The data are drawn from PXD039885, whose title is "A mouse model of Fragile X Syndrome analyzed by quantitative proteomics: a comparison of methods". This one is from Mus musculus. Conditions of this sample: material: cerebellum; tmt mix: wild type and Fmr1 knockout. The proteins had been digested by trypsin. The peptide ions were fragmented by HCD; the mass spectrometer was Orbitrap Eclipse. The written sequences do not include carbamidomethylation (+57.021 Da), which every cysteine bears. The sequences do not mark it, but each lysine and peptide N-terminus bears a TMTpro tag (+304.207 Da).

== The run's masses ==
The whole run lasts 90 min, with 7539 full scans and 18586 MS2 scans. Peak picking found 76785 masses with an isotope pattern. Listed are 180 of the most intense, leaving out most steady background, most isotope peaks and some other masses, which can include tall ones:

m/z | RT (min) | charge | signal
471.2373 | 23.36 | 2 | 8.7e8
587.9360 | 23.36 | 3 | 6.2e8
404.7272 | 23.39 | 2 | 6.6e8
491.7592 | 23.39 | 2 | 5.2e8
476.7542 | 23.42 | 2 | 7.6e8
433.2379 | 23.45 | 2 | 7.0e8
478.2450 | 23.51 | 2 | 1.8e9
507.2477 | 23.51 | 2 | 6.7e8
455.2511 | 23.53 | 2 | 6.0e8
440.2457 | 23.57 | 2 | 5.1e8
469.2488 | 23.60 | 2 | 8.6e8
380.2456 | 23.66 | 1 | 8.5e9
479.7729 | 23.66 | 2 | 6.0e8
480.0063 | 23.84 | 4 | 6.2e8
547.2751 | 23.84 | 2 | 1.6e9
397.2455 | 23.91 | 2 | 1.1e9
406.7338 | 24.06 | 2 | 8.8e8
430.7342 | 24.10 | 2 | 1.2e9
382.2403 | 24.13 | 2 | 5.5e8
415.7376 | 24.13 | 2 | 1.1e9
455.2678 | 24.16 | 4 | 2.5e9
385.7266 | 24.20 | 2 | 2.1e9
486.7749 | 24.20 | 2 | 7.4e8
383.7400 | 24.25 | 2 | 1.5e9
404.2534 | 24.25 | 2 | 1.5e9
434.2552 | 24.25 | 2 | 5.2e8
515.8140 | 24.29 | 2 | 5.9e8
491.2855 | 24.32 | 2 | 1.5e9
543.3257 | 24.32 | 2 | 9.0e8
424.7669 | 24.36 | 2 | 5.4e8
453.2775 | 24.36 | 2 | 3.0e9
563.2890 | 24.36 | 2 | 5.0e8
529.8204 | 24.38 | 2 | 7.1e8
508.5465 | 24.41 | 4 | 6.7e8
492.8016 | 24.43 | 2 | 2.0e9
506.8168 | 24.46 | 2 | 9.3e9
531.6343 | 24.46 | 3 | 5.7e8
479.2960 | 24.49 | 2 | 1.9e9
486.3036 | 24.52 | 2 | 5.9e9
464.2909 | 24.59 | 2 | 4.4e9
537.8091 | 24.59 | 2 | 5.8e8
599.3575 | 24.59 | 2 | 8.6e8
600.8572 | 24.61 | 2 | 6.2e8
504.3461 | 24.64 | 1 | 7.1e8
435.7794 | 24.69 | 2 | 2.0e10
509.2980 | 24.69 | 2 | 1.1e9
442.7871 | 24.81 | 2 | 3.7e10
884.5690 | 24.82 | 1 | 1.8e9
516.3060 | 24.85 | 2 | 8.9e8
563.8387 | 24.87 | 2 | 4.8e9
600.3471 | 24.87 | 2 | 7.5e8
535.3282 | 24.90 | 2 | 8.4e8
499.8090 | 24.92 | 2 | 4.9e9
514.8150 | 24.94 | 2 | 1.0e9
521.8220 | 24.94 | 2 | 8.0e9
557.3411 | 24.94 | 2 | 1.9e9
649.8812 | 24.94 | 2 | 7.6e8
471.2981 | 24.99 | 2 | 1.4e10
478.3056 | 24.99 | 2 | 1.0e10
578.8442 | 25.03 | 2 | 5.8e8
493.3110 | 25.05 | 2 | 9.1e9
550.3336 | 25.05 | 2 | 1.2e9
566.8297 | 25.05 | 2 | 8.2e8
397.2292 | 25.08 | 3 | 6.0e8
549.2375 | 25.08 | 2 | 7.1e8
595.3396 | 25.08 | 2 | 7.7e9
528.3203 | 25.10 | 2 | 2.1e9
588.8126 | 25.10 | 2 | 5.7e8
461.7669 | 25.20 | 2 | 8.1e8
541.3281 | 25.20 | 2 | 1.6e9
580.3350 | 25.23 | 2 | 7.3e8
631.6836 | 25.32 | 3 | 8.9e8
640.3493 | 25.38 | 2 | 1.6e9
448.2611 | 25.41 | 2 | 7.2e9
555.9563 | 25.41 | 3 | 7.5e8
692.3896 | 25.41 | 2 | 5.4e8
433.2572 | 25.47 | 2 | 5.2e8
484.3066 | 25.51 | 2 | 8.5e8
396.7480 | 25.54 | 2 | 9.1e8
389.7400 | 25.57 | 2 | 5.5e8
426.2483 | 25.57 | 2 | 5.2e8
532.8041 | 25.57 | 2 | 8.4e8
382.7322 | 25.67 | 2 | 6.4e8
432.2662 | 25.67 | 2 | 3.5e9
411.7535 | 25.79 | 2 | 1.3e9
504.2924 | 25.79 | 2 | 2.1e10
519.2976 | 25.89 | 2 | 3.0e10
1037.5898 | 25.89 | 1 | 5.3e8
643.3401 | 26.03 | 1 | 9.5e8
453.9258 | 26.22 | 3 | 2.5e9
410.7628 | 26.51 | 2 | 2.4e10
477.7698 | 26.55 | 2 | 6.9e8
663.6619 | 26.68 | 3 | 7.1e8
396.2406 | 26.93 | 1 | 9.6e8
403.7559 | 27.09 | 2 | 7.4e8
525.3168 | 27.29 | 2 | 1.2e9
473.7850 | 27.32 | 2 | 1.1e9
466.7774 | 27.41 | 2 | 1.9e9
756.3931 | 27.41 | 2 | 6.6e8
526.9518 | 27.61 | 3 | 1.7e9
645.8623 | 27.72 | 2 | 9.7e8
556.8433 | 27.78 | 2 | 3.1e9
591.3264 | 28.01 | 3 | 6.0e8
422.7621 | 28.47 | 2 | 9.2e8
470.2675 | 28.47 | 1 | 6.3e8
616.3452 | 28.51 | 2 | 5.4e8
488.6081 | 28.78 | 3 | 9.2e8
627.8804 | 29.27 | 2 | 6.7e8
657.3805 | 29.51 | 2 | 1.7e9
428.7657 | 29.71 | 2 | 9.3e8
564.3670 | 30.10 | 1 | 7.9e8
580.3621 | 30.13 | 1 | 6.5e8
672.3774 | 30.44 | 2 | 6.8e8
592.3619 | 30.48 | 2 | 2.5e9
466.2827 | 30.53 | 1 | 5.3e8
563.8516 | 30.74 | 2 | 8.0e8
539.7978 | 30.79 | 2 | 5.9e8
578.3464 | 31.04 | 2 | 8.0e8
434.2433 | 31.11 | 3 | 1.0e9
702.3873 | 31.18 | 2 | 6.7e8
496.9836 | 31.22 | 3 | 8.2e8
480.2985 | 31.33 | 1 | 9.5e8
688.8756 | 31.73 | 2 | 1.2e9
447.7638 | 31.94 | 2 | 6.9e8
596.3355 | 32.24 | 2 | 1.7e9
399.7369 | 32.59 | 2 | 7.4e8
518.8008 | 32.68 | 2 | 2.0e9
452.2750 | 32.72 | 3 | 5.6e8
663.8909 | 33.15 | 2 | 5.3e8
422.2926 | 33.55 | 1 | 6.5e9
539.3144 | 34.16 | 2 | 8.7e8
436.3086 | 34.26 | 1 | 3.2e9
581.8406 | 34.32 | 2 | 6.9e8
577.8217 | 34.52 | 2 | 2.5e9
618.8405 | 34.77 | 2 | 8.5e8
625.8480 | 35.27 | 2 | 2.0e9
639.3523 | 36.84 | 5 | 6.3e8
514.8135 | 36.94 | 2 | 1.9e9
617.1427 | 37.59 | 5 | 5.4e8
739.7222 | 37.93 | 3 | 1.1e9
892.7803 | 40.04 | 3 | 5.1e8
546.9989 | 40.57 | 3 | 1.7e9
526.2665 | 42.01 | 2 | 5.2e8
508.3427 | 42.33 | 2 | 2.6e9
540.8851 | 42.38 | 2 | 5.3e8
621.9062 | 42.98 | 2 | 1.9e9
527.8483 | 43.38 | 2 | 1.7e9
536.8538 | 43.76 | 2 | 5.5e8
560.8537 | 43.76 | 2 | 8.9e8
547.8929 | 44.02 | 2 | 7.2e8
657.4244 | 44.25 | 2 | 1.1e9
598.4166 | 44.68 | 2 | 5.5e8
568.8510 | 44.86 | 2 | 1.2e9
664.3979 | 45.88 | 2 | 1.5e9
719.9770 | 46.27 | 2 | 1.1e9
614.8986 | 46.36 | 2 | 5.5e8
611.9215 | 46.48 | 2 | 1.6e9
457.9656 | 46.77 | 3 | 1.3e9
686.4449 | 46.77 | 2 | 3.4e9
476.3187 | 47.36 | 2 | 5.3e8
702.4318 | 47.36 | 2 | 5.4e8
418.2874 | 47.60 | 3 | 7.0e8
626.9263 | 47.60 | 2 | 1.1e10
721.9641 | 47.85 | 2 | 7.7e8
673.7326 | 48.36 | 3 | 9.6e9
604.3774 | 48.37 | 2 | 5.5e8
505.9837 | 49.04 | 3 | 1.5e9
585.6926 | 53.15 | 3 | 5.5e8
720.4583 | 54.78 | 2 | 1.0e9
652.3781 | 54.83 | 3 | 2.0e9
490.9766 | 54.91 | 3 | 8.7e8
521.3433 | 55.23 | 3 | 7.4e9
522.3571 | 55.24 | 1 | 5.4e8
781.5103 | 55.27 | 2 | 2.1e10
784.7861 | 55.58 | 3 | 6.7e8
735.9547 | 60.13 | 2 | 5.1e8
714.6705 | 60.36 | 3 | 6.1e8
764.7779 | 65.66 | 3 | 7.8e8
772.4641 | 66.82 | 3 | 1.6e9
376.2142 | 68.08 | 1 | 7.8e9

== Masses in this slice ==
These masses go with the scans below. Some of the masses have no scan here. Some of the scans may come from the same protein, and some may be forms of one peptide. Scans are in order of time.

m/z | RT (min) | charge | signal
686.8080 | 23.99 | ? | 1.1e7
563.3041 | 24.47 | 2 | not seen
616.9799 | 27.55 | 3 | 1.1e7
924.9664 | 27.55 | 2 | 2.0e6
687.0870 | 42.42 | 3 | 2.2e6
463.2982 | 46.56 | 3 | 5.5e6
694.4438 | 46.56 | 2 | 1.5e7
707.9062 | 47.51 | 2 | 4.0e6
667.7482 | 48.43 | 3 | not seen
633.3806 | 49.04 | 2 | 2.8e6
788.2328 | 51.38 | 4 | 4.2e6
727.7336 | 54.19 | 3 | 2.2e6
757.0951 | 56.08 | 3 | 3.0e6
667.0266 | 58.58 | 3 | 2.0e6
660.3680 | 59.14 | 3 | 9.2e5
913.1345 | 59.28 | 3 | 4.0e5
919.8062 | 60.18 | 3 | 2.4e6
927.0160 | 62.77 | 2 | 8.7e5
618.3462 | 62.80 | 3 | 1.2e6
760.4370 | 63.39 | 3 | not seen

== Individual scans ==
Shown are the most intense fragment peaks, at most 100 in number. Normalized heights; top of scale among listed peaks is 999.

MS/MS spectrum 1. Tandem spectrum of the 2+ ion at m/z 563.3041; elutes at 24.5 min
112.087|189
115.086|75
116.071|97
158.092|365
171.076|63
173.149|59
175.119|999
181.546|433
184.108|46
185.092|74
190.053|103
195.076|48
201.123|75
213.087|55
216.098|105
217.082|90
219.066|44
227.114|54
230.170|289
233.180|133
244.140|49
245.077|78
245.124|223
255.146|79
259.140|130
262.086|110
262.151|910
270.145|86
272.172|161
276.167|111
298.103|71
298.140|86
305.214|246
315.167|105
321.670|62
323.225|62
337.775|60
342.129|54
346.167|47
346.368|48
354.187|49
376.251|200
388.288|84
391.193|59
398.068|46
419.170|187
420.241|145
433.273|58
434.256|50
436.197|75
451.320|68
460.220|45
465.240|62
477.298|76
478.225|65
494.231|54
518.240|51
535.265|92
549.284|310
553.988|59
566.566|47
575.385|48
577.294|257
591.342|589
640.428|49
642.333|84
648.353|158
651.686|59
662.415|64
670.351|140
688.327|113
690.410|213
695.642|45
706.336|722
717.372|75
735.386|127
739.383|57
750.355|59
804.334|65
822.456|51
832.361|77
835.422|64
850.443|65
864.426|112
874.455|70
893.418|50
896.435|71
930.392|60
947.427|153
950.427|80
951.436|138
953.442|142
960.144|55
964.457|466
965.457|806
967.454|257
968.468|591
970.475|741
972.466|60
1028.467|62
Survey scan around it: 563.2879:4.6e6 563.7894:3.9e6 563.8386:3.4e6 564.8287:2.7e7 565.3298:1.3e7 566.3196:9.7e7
Ions assigned:
175.119  y1
276.167  y2
436.197  y3
535.265  y4
750.355  y6
376.251  b1
477.298  b2
591.342  b3
690.410  b4
850.443  b5
158.092  y1-NH3
259.140  y2-NH3
419.170  y3-NH3
518.240  y4-NH3
662.415  a4
315.167  internal-TNV
112.087  R-NH3 immonium
305.214  cleaved tag
Sequences that fit: {"ATNVCTR": "almost certain, 99%"}
Probable second peptide in the scan: DEVSESR/2 at m/z 563.29, with y2 262.151, y3 391.193, y4 478.225, b2 549.284, y5 577.294, b3 648.353, y6 706.336, b4 735.386, b5 864.426

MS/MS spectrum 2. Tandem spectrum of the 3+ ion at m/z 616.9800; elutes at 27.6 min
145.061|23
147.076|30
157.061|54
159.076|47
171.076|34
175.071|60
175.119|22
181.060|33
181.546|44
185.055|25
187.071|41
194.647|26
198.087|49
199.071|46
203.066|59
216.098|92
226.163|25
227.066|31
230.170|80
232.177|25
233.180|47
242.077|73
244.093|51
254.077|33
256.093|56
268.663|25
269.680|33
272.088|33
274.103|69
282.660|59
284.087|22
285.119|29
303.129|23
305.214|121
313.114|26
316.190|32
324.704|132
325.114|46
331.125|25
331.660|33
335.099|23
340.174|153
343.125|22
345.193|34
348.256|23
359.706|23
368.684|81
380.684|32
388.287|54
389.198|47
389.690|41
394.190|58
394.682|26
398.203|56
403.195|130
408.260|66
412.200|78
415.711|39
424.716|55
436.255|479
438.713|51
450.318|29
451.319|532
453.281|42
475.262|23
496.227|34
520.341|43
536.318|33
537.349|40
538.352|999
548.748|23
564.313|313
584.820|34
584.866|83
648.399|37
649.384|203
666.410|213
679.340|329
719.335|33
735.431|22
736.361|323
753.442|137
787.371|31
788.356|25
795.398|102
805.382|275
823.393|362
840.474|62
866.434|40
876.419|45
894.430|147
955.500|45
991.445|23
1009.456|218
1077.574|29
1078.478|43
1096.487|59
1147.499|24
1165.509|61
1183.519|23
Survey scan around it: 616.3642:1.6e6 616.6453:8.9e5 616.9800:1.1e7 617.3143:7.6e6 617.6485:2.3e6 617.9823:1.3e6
Ions assigned:
451.319  y1
226.163  y1(2+)
538.352  y2
269.680  y2(2+)
666.410  y3
753.442  y4
840.474  y5
955.500  y6
436.255  b1
564.313  b2
679.340  b3
736.361  b4
823.393  b5
894.430  b6
1009.456  b7
1096.487  b8
1183.519  b9
520.341  y2-H2O
648.399  y3-H2O
649.384  y3-NH3
324.704  y3-H2O(2+)
735.431  y4-H2O
719.335  b4-NH3
805.382  b5-H2O
876.419  b6-H2O
991.445  b7-H2O
1078.478  b8-H2O
1165.509  b9-H2O
408.260  a1
536.318  a2
795.398  a5
866.434  a6
145.061  internal-GS
147.076  internal-SS-CO
157.061  internal-SS-H2O
159.076  internal-SA
175.071  internal-SS
185.055  internal-DS-H2O
187.071  internal-AD
198.087  internal-SQ-H2O
203.066  internal-DS
216.098  internal-SQ
244.093  internal-QD
256.093  internal-SAD-H2O
274.103  internal-SAD
285.119  internal-SSQ-H2O
303.129  internal-SSQ
331.125  internal-DGSA
305.214  cleaved tag
Sequences that fit: {"MQDGSADSSQSK": "almost certain, 99%"}

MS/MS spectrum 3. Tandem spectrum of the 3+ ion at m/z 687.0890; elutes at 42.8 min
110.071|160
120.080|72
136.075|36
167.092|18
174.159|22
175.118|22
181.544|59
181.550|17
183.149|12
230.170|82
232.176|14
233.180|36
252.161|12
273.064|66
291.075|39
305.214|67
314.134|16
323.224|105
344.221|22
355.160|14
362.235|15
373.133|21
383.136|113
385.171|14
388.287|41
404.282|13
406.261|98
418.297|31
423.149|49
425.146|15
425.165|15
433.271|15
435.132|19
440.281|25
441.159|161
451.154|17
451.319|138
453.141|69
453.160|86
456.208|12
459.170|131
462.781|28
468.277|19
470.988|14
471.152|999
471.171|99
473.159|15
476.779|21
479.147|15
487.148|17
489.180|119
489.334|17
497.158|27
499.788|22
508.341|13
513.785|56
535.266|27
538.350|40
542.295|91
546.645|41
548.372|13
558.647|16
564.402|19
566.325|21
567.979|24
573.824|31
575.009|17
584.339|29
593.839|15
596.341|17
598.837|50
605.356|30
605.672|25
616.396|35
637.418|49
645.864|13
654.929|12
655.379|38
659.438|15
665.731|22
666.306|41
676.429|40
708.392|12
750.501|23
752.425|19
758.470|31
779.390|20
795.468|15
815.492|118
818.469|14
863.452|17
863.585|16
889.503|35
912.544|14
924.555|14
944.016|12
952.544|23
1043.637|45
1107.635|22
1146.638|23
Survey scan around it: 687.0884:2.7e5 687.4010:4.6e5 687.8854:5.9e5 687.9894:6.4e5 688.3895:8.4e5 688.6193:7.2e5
Ions assigned:
451.319  y1
538.350  y2
637.418  y3
750.501  y4
863.585  y5
418.297  b1
489.334  b2
818.469  b6
889.503  b7
513.785  b8(2+)
542.295  b9(2+)
598.837  b10(2+)
655.379  b11(2+)
508.341  y7-H2O(2+)
110.071  H immonium
305.214  cleaved tag
Sequences that fit: {"LAQGSGAHGLLIVSK": "almost certain, 99%"}

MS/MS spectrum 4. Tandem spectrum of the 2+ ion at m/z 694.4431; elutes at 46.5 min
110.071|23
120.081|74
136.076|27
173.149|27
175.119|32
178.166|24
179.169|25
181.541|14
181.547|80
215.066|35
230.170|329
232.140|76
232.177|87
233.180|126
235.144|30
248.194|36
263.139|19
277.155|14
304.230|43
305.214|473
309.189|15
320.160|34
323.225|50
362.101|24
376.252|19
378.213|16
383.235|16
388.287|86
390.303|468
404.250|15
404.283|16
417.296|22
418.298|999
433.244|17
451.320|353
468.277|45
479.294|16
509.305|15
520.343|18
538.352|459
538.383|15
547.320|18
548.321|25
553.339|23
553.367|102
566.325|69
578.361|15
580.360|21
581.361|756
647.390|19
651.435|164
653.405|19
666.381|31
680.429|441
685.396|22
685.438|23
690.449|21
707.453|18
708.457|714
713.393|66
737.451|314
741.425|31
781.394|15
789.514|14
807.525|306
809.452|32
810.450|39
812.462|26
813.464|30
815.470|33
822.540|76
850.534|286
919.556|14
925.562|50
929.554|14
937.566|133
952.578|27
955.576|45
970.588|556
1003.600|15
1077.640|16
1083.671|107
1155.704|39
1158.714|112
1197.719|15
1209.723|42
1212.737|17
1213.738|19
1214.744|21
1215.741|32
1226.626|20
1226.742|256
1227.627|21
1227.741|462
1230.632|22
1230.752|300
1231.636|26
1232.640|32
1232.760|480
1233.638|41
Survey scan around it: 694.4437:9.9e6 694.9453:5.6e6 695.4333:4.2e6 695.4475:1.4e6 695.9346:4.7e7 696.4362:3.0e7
Ions assigned:
451.320  y1
538.352  y2
651.435  y3
708.457  y4
807.525  y5
970.588  y6
418.298  b1
581.361  b2
680.429  b3
737.451  b4
850.534  b5
937.566  b6
520.343  y2-H2O
690.449  y4-H2O
789.514  y5-H2O
952.578  y6-H2O
919.556  b6-H2O
390.303  a1
553.367  a2
822.540  a5
685.438  precursor-H2O(2+)
235.144  internal-YV-CO
263.139  internal-YV
320.160  internal-YVG
433.244  internal-YVGL
136.076  Y immonium
305.214  cleaved tag
Sequences that fit: {"IYVGLSK": "almost certain, 99%"}

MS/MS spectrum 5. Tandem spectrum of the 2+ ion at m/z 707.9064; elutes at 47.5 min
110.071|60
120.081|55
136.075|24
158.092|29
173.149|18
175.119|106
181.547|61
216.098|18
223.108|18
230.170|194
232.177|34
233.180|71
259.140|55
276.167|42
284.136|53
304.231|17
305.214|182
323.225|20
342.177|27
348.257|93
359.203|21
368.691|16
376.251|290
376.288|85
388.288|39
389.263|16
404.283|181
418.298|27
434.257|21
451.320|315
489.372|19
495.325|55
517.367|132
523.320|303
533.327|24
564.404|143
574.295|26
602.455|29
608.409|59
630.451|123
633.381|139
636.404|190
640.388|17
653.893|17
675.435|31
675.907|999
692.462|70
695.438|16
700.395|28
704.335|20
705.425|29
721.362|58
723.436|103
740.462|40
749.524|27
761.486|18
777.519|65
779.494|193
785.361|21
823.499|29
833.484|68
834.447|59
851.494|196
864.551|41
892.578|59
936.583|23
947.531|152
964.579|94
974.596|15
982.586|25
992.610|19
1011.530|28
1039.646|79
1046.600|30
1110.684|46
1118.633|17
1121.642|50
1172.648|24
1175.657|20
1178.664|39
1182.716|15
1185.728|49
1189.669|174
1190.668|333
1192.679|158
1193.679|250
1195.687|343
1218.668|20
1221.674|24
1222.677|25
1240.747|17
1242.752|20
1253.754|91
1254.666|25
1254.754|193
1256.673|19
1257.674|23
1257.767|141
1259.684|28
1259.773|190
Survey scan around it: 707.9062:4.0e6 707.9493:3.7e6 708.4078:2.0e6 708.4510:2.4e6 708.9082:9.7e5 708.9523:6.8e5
Ions assigned:
175.119  y1
276.167  y2
785.361  y6
1011.530  y8
404.283  b1
517.367  b2
630.451  b3
777.519  b4
864.551  b5
992.610  b6
158.092  y1-NH3
259.140  y2-NH3
359.203  y3-CH4SO
574.295  y5-CH4SO
721.362  y6-CH4SO
834.447  y7-CH4SO
947.531  y8-CH4SO
974.596  b6-H2O
1121.642  b7-H2O
1222.677  b8-H2O
376.288  a1
489.372  a2
602.455  a3
749.524  a4
675.907  precursor-CH4SO(2+)
120.081  F immonium
305.214  cleaved tag
Sequences that fit: {"VLIFSQM(ox)TR": "highly likely, 90%"}

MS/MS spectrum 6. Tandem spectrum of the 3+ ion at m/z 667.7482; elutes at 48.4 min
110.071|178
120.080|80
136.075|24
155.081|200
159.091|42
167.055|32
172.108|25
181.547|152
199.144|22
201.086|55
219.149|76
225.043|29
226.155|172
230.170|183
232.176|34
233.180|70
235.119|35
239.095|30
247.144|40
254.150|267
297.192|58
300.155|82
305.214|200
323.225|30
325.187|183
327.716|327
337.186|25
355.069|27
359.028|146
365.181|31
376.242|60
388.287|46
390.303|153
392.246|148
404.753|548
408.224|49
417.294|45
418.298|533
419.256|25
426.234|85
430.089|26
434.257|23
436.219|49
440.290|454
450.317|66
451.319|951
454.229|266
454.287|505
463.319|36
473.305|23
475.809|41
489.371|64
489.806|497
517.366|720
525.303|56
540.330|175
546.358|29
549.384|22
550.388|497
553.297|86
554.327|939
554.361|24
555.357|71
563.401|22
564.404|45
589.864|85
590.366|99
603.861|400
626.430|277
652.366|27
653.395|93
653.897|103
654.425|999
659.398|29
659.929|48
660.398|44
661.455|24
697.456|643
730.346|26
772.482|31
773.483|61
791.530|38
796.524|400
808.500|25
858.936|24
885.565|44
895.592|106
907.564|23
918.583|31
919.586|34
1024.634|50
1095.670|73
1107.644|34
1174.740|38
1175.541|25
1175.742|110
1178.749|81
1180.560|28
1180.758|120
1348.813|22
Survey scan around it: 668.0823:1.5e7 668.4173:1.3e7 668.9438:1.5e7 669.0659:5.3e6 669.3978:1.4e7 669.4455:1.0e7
Ions assigned: nothing assigned
Sequences that fit: not identified
Several fragments fit a peptide of similar m/z: LVHPGVAEVVFVK/3 at m/z 668.08, with y1 451.319, b2 517.366, y2 550.388, b3 654.425, y3 697.456, y4 796.524, b5 808.500, y5 895.592, b6 907.564, y6 1024.634, y7 1095.670, b8 1107.644, y10 1348.813

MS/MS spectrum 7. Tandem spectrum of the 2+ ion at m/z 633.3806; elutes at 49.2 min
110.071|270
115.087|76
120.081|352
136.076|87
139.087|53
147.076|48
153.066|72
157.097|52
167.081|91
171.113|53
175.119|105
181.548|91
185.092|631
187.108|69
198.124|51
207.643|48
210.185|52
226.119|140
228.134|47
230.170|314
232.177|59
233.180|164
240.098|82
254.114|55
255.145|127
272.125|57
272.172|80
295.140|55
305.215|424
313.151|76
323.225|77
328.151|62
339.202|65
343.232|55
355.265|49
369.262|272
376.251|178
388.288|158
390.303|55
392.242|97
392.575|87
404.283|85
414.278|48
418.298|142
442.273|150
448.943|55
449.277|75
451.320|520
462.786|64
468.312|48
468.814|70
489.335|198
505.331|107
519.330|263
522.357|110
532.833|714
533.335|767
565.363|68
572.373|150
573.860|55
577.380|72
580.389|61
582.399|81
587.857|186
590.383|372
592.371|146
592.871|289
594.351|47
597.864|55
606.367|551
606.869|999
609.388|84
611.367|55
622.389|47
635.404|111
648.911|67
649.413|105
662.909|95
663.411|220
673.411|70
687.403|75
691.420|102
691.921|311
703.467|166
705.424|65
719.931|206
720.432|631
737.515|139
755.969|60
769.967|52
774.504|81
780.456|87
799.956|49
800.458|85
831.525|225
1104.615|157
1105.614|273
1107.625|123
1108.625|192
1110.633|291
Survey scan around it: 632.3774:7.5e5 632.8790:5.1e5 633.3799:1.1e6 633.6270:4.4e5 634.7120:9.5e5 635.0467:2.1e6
Ions assigned:
175.119  y1
272.172  y2
622.389  b3
780.456  b5
255.145  y2-NH3
705.424  b4-H2O
120.081  F immonium
305.215  cleaved tag
Sequences that fit: {"GLFTGLTPR": "about even, 45%"}

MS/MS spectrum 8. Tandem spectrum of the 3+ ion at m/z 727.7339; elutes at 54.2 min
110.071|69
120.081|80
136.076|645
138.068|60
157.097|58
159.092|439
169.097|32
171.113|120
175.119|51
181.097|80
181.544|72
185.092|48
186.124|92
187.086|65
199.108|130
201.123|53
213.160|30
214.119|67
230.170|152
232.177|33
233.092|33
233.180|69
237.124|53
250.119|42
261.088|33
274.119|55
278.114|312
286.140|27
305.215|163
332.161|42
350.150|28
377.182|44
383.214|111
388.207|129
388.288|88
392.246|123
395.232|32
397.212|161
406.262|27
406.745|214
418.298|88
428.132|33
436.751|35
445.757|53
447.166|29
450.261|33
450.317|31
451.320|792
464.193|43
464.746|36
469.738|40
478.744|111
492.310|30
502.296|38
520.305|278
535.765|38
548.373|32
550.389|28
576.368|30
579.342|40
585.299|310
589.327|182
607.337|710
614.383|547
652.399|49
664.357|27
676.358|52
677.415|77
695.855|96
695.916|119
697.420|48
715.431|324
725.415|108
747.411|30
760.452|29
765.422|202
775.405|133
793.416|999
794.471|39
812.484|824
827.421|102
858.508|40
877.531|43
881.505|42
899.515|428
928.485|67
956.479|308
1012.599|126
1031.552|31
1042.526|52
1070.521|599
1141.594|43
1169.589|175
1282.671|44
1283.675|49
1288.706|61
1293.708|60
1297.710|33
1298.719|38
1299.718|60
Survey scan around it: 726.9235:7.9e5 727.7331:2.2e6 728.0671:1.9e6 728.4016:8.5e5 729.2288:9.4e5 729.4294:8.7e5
Ions assigned:
451.320  y1
614.383  y2
715.431  y3
812.484  y4
406.745  y4(2+)
899.515  y5
450.261  y5(2+)
1012.599  y6
392.246  b1
520.305  b2
607.337  b3
793.416  b4
956.479  b5
1070.521  b6
1169.589  b7
1282.671  b8
697.420  y3-H2O
794.471  y4-H2O
881.505  y5-H2O
502.296  b2-H2O
589.327  b3-H2O
775.405  b4-H2O
492.310  a2
579.342  a3
765.422  a4
928.485  a5
1042.526  a6
1141.594  a7
157.097  internal-SP-CO
171.113  internal-PT-CO
181.097  internal-PT-H2O
185.092  internal-SP
186.124  internal-NV-CO
199.108  internal-PT
201.123  internal-LS
213.160  internal-VL
214.119  internal-NV
250.119  internal-YN-CO
274.119  internal-SW
278.114  internal-YN
286.140  internal-SPT
350.150  internal-WY
377.182  internal-YNV
464.193  internal-WYN
136.076  Y immonium
159.092  W immonium
305.215  cleaved tag
1283.675  b8 iso1
Sequences that fit: {"SQSWYNVLSPTYK": "almost certain, 99%"}

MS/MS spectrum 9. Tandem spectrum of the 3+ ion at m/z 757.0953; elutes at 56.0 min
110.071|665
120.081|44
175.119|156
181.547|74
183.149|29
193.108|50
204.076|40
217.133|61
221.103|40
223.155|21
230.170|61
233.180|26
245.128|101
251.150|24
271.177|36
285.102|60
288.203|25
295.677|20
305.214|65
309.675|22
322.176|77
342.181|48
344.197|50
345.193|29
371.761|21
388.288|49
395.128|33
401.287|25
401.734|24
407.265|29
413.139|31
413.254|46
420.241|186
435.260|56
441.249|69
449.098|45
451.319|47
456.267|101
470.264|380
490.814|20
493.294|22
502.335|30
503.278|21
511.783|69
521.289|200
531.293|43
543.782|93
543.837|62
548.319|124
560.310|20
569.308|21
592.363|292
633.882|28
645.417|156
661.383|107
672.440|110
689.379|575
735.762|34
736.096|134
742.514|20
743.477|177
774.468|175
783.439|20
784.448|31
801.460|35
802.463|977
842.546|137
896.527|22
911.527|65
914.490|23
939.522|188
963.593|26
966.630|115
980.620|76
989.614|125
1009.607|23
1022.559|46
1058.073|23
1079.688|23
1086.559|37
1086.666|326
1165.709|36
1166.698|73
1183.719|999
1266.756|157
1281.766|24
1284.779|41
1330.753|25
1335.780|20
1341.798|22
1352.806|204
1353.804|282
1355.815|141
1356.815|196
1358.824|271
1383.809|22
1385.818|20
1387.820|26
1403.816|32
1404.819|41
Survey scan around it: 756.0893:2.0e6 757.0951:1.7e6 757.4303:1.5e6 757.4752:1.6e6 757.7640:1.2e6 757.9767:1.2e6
Ions assigned:
175.119  y1
288.203  y2
401.287  y3
502.335  y4
672.440  y6
743.477  y7
842.546  y8
989.614  y9
1086.666  y10
543.837  y10(2+)
1183.719  y11
592.363  y11(2+)
1330.753  y12
420.241  b1
521.289  b2
689.379  b4
802.463  b5
939.522  b6
470.264  b6(2+)
1086.559  b7
543.782  b7(2+)
271.177  y2-NH3
1165.709  y11-H2O
1166.698  y11-NH3
1266.756  y12-CH4SO
1403.816  y13-CH4SO
503.278  b2-H2O
784.448  b5-H2O
1022.559  b7-CH4SO
493.294  a2
661.383  a4
774.468  a5
911.527  a6
735.762  precursor-CH4SO(3+)
217.133  internal-PF-CO
223.155  internal-LH-CO
245.128  internal-PF
251.150  internal-LH
285.102  internal-HM(ox)
342.181  internal-PPF
344.197  internal-PFV
441.249  internal-PPFV
569.308  internal-PPFVAG
110.071  H immonium
120.081  F immonium
305.214  cleaved tag
1404.819  y13-CH4SO iso1
Sequences that fit: {"DTPALHM(ox)PPFVAGLTLLR": "almost certain, 99%"}

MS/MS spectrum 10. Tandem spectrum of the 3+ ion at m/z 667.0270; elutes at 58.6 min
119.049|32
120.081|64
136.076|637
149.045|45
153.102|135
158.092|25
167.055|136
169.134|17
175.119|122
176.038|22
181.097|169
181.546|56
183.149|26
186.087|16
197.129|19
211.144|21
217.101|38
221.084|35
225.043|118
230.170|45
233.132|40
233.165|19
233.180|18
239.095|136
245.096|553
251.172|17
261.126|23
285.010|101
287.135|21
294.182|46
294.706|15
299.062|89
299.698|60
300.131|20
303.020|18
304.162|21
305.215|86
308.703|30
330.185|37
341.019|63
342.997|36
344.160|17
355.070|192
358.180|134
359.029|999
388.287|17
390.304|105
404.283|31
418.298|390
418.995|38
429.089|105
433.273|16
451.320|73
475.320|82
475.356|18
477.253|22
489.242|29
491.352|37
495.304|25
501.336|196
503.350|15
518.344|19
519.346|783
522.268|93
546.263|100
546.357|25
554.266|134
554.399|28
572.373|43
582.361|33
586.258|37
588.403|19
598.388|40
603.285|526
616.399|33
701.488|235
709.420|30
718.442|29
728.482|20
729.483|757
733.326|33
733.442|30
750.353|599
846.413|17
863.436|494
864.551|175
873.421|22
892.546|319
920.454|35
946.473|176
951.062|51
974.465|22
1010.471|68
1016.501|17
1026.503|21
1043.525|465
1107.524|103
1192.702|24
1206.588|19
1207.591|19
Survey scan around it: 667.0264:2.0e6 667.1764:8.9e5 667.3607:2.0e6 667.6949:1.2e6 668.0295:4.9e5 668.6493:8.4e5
Ions assigned:
175.119  y1
304.162  y2
489.242  y4
546.263  y5
603.285  y6
750.353  y7
863.436  y8
1010.471  y9
1107.524  y10
554.266  y10(2+)
418.298  b1
519.346  b2
616.399  b3
729.483  b4
892.546  b5
158.092  y1-NH3
287.135  y2-NH3
586.258  y6-NH3
733.326  y7-NH3
846.413  y8-NH3
946.473  y9-CH4SO
1043.525  y10-CH4SO
522.268  y10-CH4SO(2+)
1206.588  y11-CH4SO
501.336  b2-H2O
598.388  b3-H2O
390.304  a1
491.352  a2
588.403  a3
701.488  a4
864.551  a5
183.149  internal-PL-CO
186.087  internal-GQ
211.144  internal-PL
217.101  internal-PM(ox)-CO
233.132  internal-M(ox)L-CO
245.096  internal-PM(ox)
261.126  internal-M(ox)L
300.131  internal-GGGQ
358.180  internal-PM(ox)L
120.081  F immonium
136.076  Y immonium
305.215  cleaved tag
1207.591  y11-CH4SO iso1
Sequences that fit: {"LTPLYPM(ox)LFGGGQER": "almost certain, 99%"}

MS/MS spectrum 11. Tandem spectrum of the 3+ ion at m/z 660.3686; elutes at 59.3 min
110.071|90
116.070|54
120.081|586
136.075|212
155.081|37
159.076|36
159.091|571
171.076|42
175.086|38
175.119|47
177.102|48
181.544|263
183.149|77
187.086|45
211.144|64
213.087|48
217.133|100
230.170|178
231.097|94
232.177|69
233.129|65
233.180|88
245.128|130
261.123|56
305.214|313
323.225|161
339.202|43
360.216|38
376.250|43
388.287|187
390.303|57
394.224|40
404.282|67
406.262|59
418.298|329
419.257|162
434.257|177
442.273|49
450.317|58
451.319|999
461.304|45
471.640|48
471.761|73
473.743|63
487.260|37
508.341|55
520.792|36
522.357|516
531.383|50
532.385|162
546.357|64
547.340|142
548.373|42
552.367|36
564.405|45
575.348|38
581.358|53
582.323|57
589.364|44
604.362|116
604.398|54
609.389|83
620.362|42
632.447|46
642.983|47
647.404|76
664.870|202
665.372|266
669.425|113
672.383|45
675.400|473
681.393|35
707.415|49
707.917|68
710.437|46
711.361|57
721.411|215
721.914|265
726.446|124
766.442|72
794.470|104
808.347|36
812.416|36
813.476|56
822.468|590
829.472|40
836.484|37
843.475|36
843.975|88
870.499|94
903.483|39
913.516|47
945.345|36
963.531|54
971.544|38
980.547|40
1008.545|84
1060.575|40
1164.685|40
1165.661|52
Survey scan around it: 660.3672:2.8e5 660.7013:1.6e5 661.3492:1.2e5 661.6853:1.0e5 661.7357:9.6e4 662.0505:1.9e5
Ions assigned:
451.319  y1
522.357  y2
669.425  y3
726.446  y4
813.476  y5
870.499  y6
971.544  y7
434.257  b1
547.340  b2
604.362  b3
675.400  b4
822.468  b5
1008.545  b6
406.262  a1
647.404  a4
794.470  a5
980.547  a6
159.076  internal-TG
120.081  F immonium
159.091  W immonium
305.214  cleaved tag
Sequences that fit: {"ELGAFWTGSGFAK": "almost certain, 99%"}

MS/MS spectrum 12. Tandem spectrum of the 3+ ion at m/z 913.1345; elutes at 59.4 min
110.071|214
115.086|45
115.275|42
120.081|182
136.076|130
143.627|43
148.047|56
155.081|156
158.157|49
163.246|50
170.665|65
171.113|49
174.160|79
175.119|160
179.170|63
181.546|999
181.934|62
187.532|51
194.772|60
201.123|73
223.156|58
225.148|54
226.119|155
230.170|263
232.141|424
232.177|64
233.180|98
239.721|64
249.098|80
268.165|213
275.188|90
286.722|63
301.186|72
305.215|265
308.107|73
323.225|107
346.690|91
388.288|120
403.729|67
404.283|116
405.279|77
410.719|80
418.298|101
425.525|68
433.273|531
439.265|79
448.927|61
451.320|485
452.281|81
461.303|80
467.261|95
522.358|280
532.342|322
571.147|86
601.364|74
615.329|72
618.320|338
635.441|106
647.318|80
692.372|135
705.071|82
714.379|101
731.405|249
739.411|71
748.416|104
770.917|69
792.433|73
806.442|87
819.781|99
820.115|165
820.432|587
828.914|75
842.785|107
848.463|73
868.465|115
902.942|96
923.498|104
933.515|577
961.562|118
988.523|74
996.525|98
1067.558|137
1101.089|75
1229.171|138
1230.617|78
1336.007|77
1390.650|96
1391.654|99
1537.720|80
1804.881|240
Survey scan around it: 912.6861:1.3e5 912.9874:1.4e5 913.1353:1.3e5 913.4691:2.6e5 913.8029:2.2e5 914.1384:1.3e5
Ions assigned:
175.119  y1
232.141  y2
618.320  y6
731.405  y7
868.465  y8
996.525  y9
1067.558  y10
1230.617  y11
1390.650  y12
1537.720  y13
1804.881  y16
902.942  y16(2+)
433.273  b1
532.342  b2
692.372  b3
820.432  b4
933.515  b5
714.379  y7-NH3
405.279  a1
792.433  a4
268.165  internal-LPG
110.071  H immonium
120.081  F immonium
136.076  Y immonium
305.215  cleaved tag
1391.654  y12 iso1
Sequences that fit: {"QVCQLPGLFCYAQHIASIDGR": "almost certain, 99%"}

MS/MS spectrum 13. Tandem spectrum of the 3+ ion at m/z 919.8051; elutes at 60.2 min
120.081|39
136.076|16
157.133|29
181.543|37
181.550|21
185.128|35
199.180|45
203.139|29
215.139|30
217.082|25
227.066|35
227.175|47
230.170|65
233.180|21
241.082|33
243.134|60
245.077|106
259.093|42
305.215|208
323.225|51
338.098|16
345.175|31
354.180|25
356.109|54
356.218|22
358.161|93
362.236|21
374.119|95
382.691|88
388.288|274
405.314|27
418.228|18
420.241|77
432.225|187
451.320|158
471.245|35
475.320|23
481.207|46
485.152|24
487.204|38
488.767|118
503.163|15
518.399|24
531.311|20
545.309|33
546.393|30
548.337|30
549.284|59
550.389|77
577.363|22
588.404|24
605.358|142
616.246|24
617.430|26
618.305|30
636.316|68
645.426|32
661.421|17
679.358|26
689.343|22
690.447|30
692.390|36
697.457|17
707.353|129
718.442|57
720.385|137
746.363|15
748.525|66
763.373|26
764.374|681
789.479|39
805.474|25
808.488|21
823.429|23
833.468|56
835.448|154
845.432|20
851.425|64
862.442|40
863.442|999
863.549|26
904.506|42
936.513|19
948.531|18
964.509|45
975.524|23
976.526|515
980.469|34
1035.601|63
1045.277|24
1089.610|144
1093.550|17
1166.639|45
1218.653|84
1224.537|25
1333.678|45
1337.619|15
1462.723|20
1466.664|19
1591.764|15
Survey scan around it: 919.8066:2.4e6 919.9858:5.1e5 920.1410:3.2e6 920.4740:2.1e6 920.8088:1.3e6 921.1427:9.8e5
Ions assigned:
203.139  y2
748.525  y4
863.549  y5
1035.601  y7
1166.639  y8
420.241  b1
549.284  b2
636.316  b3
707.353  b4
764.374  b5
863.442  b6
976.526  b7
1089.610  b8
1218.653  b9
1333.678  b10
1462.723  b11
1591.764  b12
185.128  y2-H2O
618.305  b3-H2O
689.343  b4-H2O
746.363  b5-H2O
845.432  b6-H2O
679.358  a4
835.448  a6
948.531  a7
199.180  internal-IL-CO
215.139  internal-LE-CO
217.082  internal-ES
227.066  internal-ED-H2O
227.175  internal-IL
241.082  internal-EE-H2O
243.134  internal-LE
245.077  internal-ED
259.093  internal-EE
356.109  internal-EDE-H2O
356.218  internal-ILE
358.161  internal-LED
374.119  internal-EDE
471.245  internal-ILED
487.204  internal-LEDE
503.163  internal-EDEE
518.399  internal-KL-CO
546.393  internal-KL
548.337  internal-DK
605.358  internal-GDK
617.430  internal-KLA
661.421  internal-DKL
718.442  internal-GDKL
720.385  internal-DGDK
305.215  cleaved tag
Sequences that fit: {"DESAGVILEDEEMDGDKLAI": "almost certain, 99%"}

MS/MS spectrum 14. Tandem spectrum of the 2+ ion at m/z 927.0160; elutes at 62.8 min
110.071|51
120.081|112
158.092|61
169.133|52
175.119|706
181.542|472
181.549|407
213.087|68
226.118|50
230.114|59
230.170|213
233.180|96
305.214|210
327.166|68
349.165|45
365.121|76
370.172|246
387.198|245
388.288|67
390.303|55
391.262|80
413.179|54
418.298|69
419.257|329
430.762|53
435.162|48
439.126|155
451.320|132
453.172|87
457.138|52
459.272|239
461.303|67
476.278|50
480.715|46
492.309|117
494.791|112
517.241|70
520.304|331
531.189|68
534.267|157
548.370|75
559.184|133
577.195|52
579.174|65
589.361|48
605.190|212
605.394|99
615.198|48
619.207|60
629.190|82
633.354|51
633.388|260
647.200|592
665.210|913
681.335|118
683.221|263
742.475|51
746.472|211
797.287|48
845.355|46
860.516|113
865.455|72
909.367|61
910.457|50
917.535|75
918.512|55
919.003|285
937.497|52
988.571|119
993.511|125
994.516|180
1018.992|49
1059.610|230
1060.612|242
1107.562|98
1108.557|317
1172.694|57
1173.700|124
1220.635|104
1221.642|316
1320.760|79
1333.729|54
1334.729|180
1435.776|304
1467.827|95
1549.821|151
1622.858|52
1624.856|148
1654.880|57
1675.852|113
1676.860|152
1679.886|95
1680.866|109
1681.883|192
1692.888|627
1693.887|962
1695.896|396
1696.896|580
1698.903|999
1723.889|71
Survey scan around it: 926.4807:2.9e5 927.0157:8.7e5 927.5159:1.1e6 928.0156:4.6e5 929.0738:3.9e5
Ions assigned:
175.119  y1
387.198  y3
534.267  y4
681.335  y5
865.455  y7
993.511  y9
1107.562  y10
1220.635  y11
1333.729  y12
419.257  b1
520.304  b2
633.388  b3
746.472  b4
860.516  b5
917.535  b6
988.571  b7
1059.610  b8
1172.694  b9
158.092  y1-NH3
370.172  y3-NH3
517.241  y4-NH3
391.262  a1
492.309  a2
605.394  a3
120.081  F immonium
305.214  cleaved tag
1060.612  b8 iso1
Sequences that fit: {"NTLLNGAAIFFPDR": "almost certain, 99%"}

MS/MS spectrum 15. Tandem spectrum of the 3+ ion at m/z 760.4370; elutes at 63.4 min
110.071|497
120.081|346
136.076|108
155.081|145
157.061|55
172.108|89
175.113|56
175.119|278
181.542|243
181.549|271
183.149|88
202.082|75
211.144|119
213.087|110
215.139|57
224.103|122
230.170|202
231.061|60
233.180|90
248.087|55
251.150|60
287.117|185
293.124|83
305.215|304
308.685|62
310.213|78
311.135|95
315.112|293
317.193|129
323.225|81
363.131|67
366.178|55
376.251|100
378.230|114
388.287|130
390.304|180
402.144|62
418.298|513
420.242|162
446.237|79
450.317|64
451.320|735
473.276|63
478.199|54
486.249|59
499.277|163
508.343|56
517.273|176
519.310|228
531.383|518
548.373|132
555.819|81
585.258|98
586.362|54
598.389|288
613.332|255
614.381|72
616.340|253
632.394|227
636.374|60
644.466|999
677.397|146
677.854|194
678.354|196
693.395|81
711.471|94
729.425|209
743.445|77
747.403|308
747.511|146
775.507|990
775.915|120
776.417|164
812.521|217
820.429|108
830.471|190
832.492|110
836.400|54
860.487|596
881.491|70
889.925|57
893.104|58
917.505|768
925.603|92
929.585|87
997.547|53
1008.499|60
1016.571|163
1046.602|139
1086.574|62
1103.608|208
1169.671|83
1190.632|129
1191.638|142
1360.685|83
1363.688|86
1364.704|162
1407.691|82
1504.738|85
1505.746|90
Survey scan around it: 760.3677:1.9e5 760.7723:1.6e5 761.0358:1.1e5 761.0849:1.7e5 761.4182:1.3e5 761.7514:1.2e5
Ions assigned:
451.320  y1
598.389  y2
711.471  y3
812.521  y4
925.603  y5
1169.671  y7
420.242  b1
519.310  b2
747.403  b4
860.487  b5
997.547  b6
499.277  b6(2+)
555.819  b7(2+)
613.332  b8(2+)
677.854  b9(2+)
775.915  b11-H2O(2+)
832.492  a5
366.178  internal-HLD
110.071  H immonium
120.081  F immonium
305.215  cleaved tag
678.354  b9(2+) iso1
776.417  b11-H2O(2+) iso1
Sequences that fit: {"DVPMLHLDEITLFK": "almost certain, 99%"}
Probable second peptide in the scan: IILMPGCSSVSTLVAEAAR/3 at m/z 760.42, with y1 175.119, y3 317.193, y4 446.237, y5 517.273, b2 531.383, y6 616.340, b3 644.466, y7 729.425, b4 775.507, y8 830.471, y9 917.505, b6 929.585, y10 1016.571, y11 1103.608, y12 1190.632, y14 1407.691, y15 1504.738

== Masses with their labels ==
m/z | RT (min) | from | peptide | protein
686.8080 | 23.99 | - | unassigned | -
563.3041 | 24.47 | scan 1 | ATNVCTR | Smarca5
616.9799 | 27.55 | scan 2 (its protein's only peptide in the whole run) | MQDGSADSSQSK | Atp2b2 (rests on one peptide)
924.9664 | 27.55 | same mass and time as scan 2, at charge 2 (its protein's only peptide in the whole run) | MQDGSADSSQSK | Atp2b2 (rests on one peptide)
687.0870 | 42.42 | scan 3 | LAQGSGAHGLLIVSK | Sppl2b
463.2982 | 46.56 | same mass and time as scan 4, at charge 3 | IYVGLSK | Smarca5
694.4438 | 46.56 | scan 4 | IYVGLSK | Smarca5
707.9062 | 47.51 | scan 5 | VLIFSQM(ox)TR | Smarca5 (or a close relative)
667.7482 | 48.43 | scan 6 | unassigned | -
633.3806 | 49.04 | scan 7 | GLFTGLTPR (only a guess) | Mtch2, if the peptide is right
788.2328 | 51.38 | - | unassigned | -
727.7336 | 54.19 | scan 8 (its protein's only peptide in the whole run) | SQSWYNVLSPTYK | Gramd1b (rests on one peptide)
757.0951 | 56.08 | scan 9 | DTPALHM(ox)PPFVAGLTLLR | Ppp1r17
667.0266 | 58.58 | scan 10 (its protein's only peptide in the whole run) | LTPLYPM(ox)LFGGGQER | Scly (rests on one peptide)
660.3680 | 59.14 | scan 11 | ELGAFWTGSGFAK | Sppl2b
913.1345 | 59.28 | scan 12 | QVCQLPGLFCYAQHIASIDGR | Mtch2
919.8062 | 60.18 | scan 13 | DESAGVILEDEEMDGDKLAI | Ppp1r17
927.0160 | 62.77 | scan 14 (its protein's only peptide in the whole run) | NTLLNGAAIFFPDR | Zzef1 (rests on one peptide)
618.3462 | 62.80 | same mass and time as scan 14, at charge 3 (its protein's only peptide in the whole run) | NTLLNGAAIFFPDR | Zzef1 (rests on one peptide)
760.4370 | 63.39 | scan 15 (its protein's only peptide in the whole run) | DVPMLHLDEITLFK | Fbxl18 (rests on one peptide)

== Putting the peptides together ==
- Scans 1, 4 and 5: 3 peptides of SWI/SNF-related matrix-associated actin-dependent regulator of chromatin subfamily A member 5 (Smarca5, Q91ZW3). These scans cover residues 160-166, 411-417 and 501-509 of its 1051 residues. 1 of the peptides could also come from a close relative.
- Scans 3 and 11: 2 peptides of Signal peptide peptidase-like 2B (Sppl2b, Q3TD49). These scans cover residues 100-114 and 487-499 of its 578 residues.
- Scans 9 and 13: 2 peptides of Protein phosphatase 1 regulatory subunit 17 (Ppp1r17, Q9Z2E4). These scans cover residues 122-159 of its 159 residues.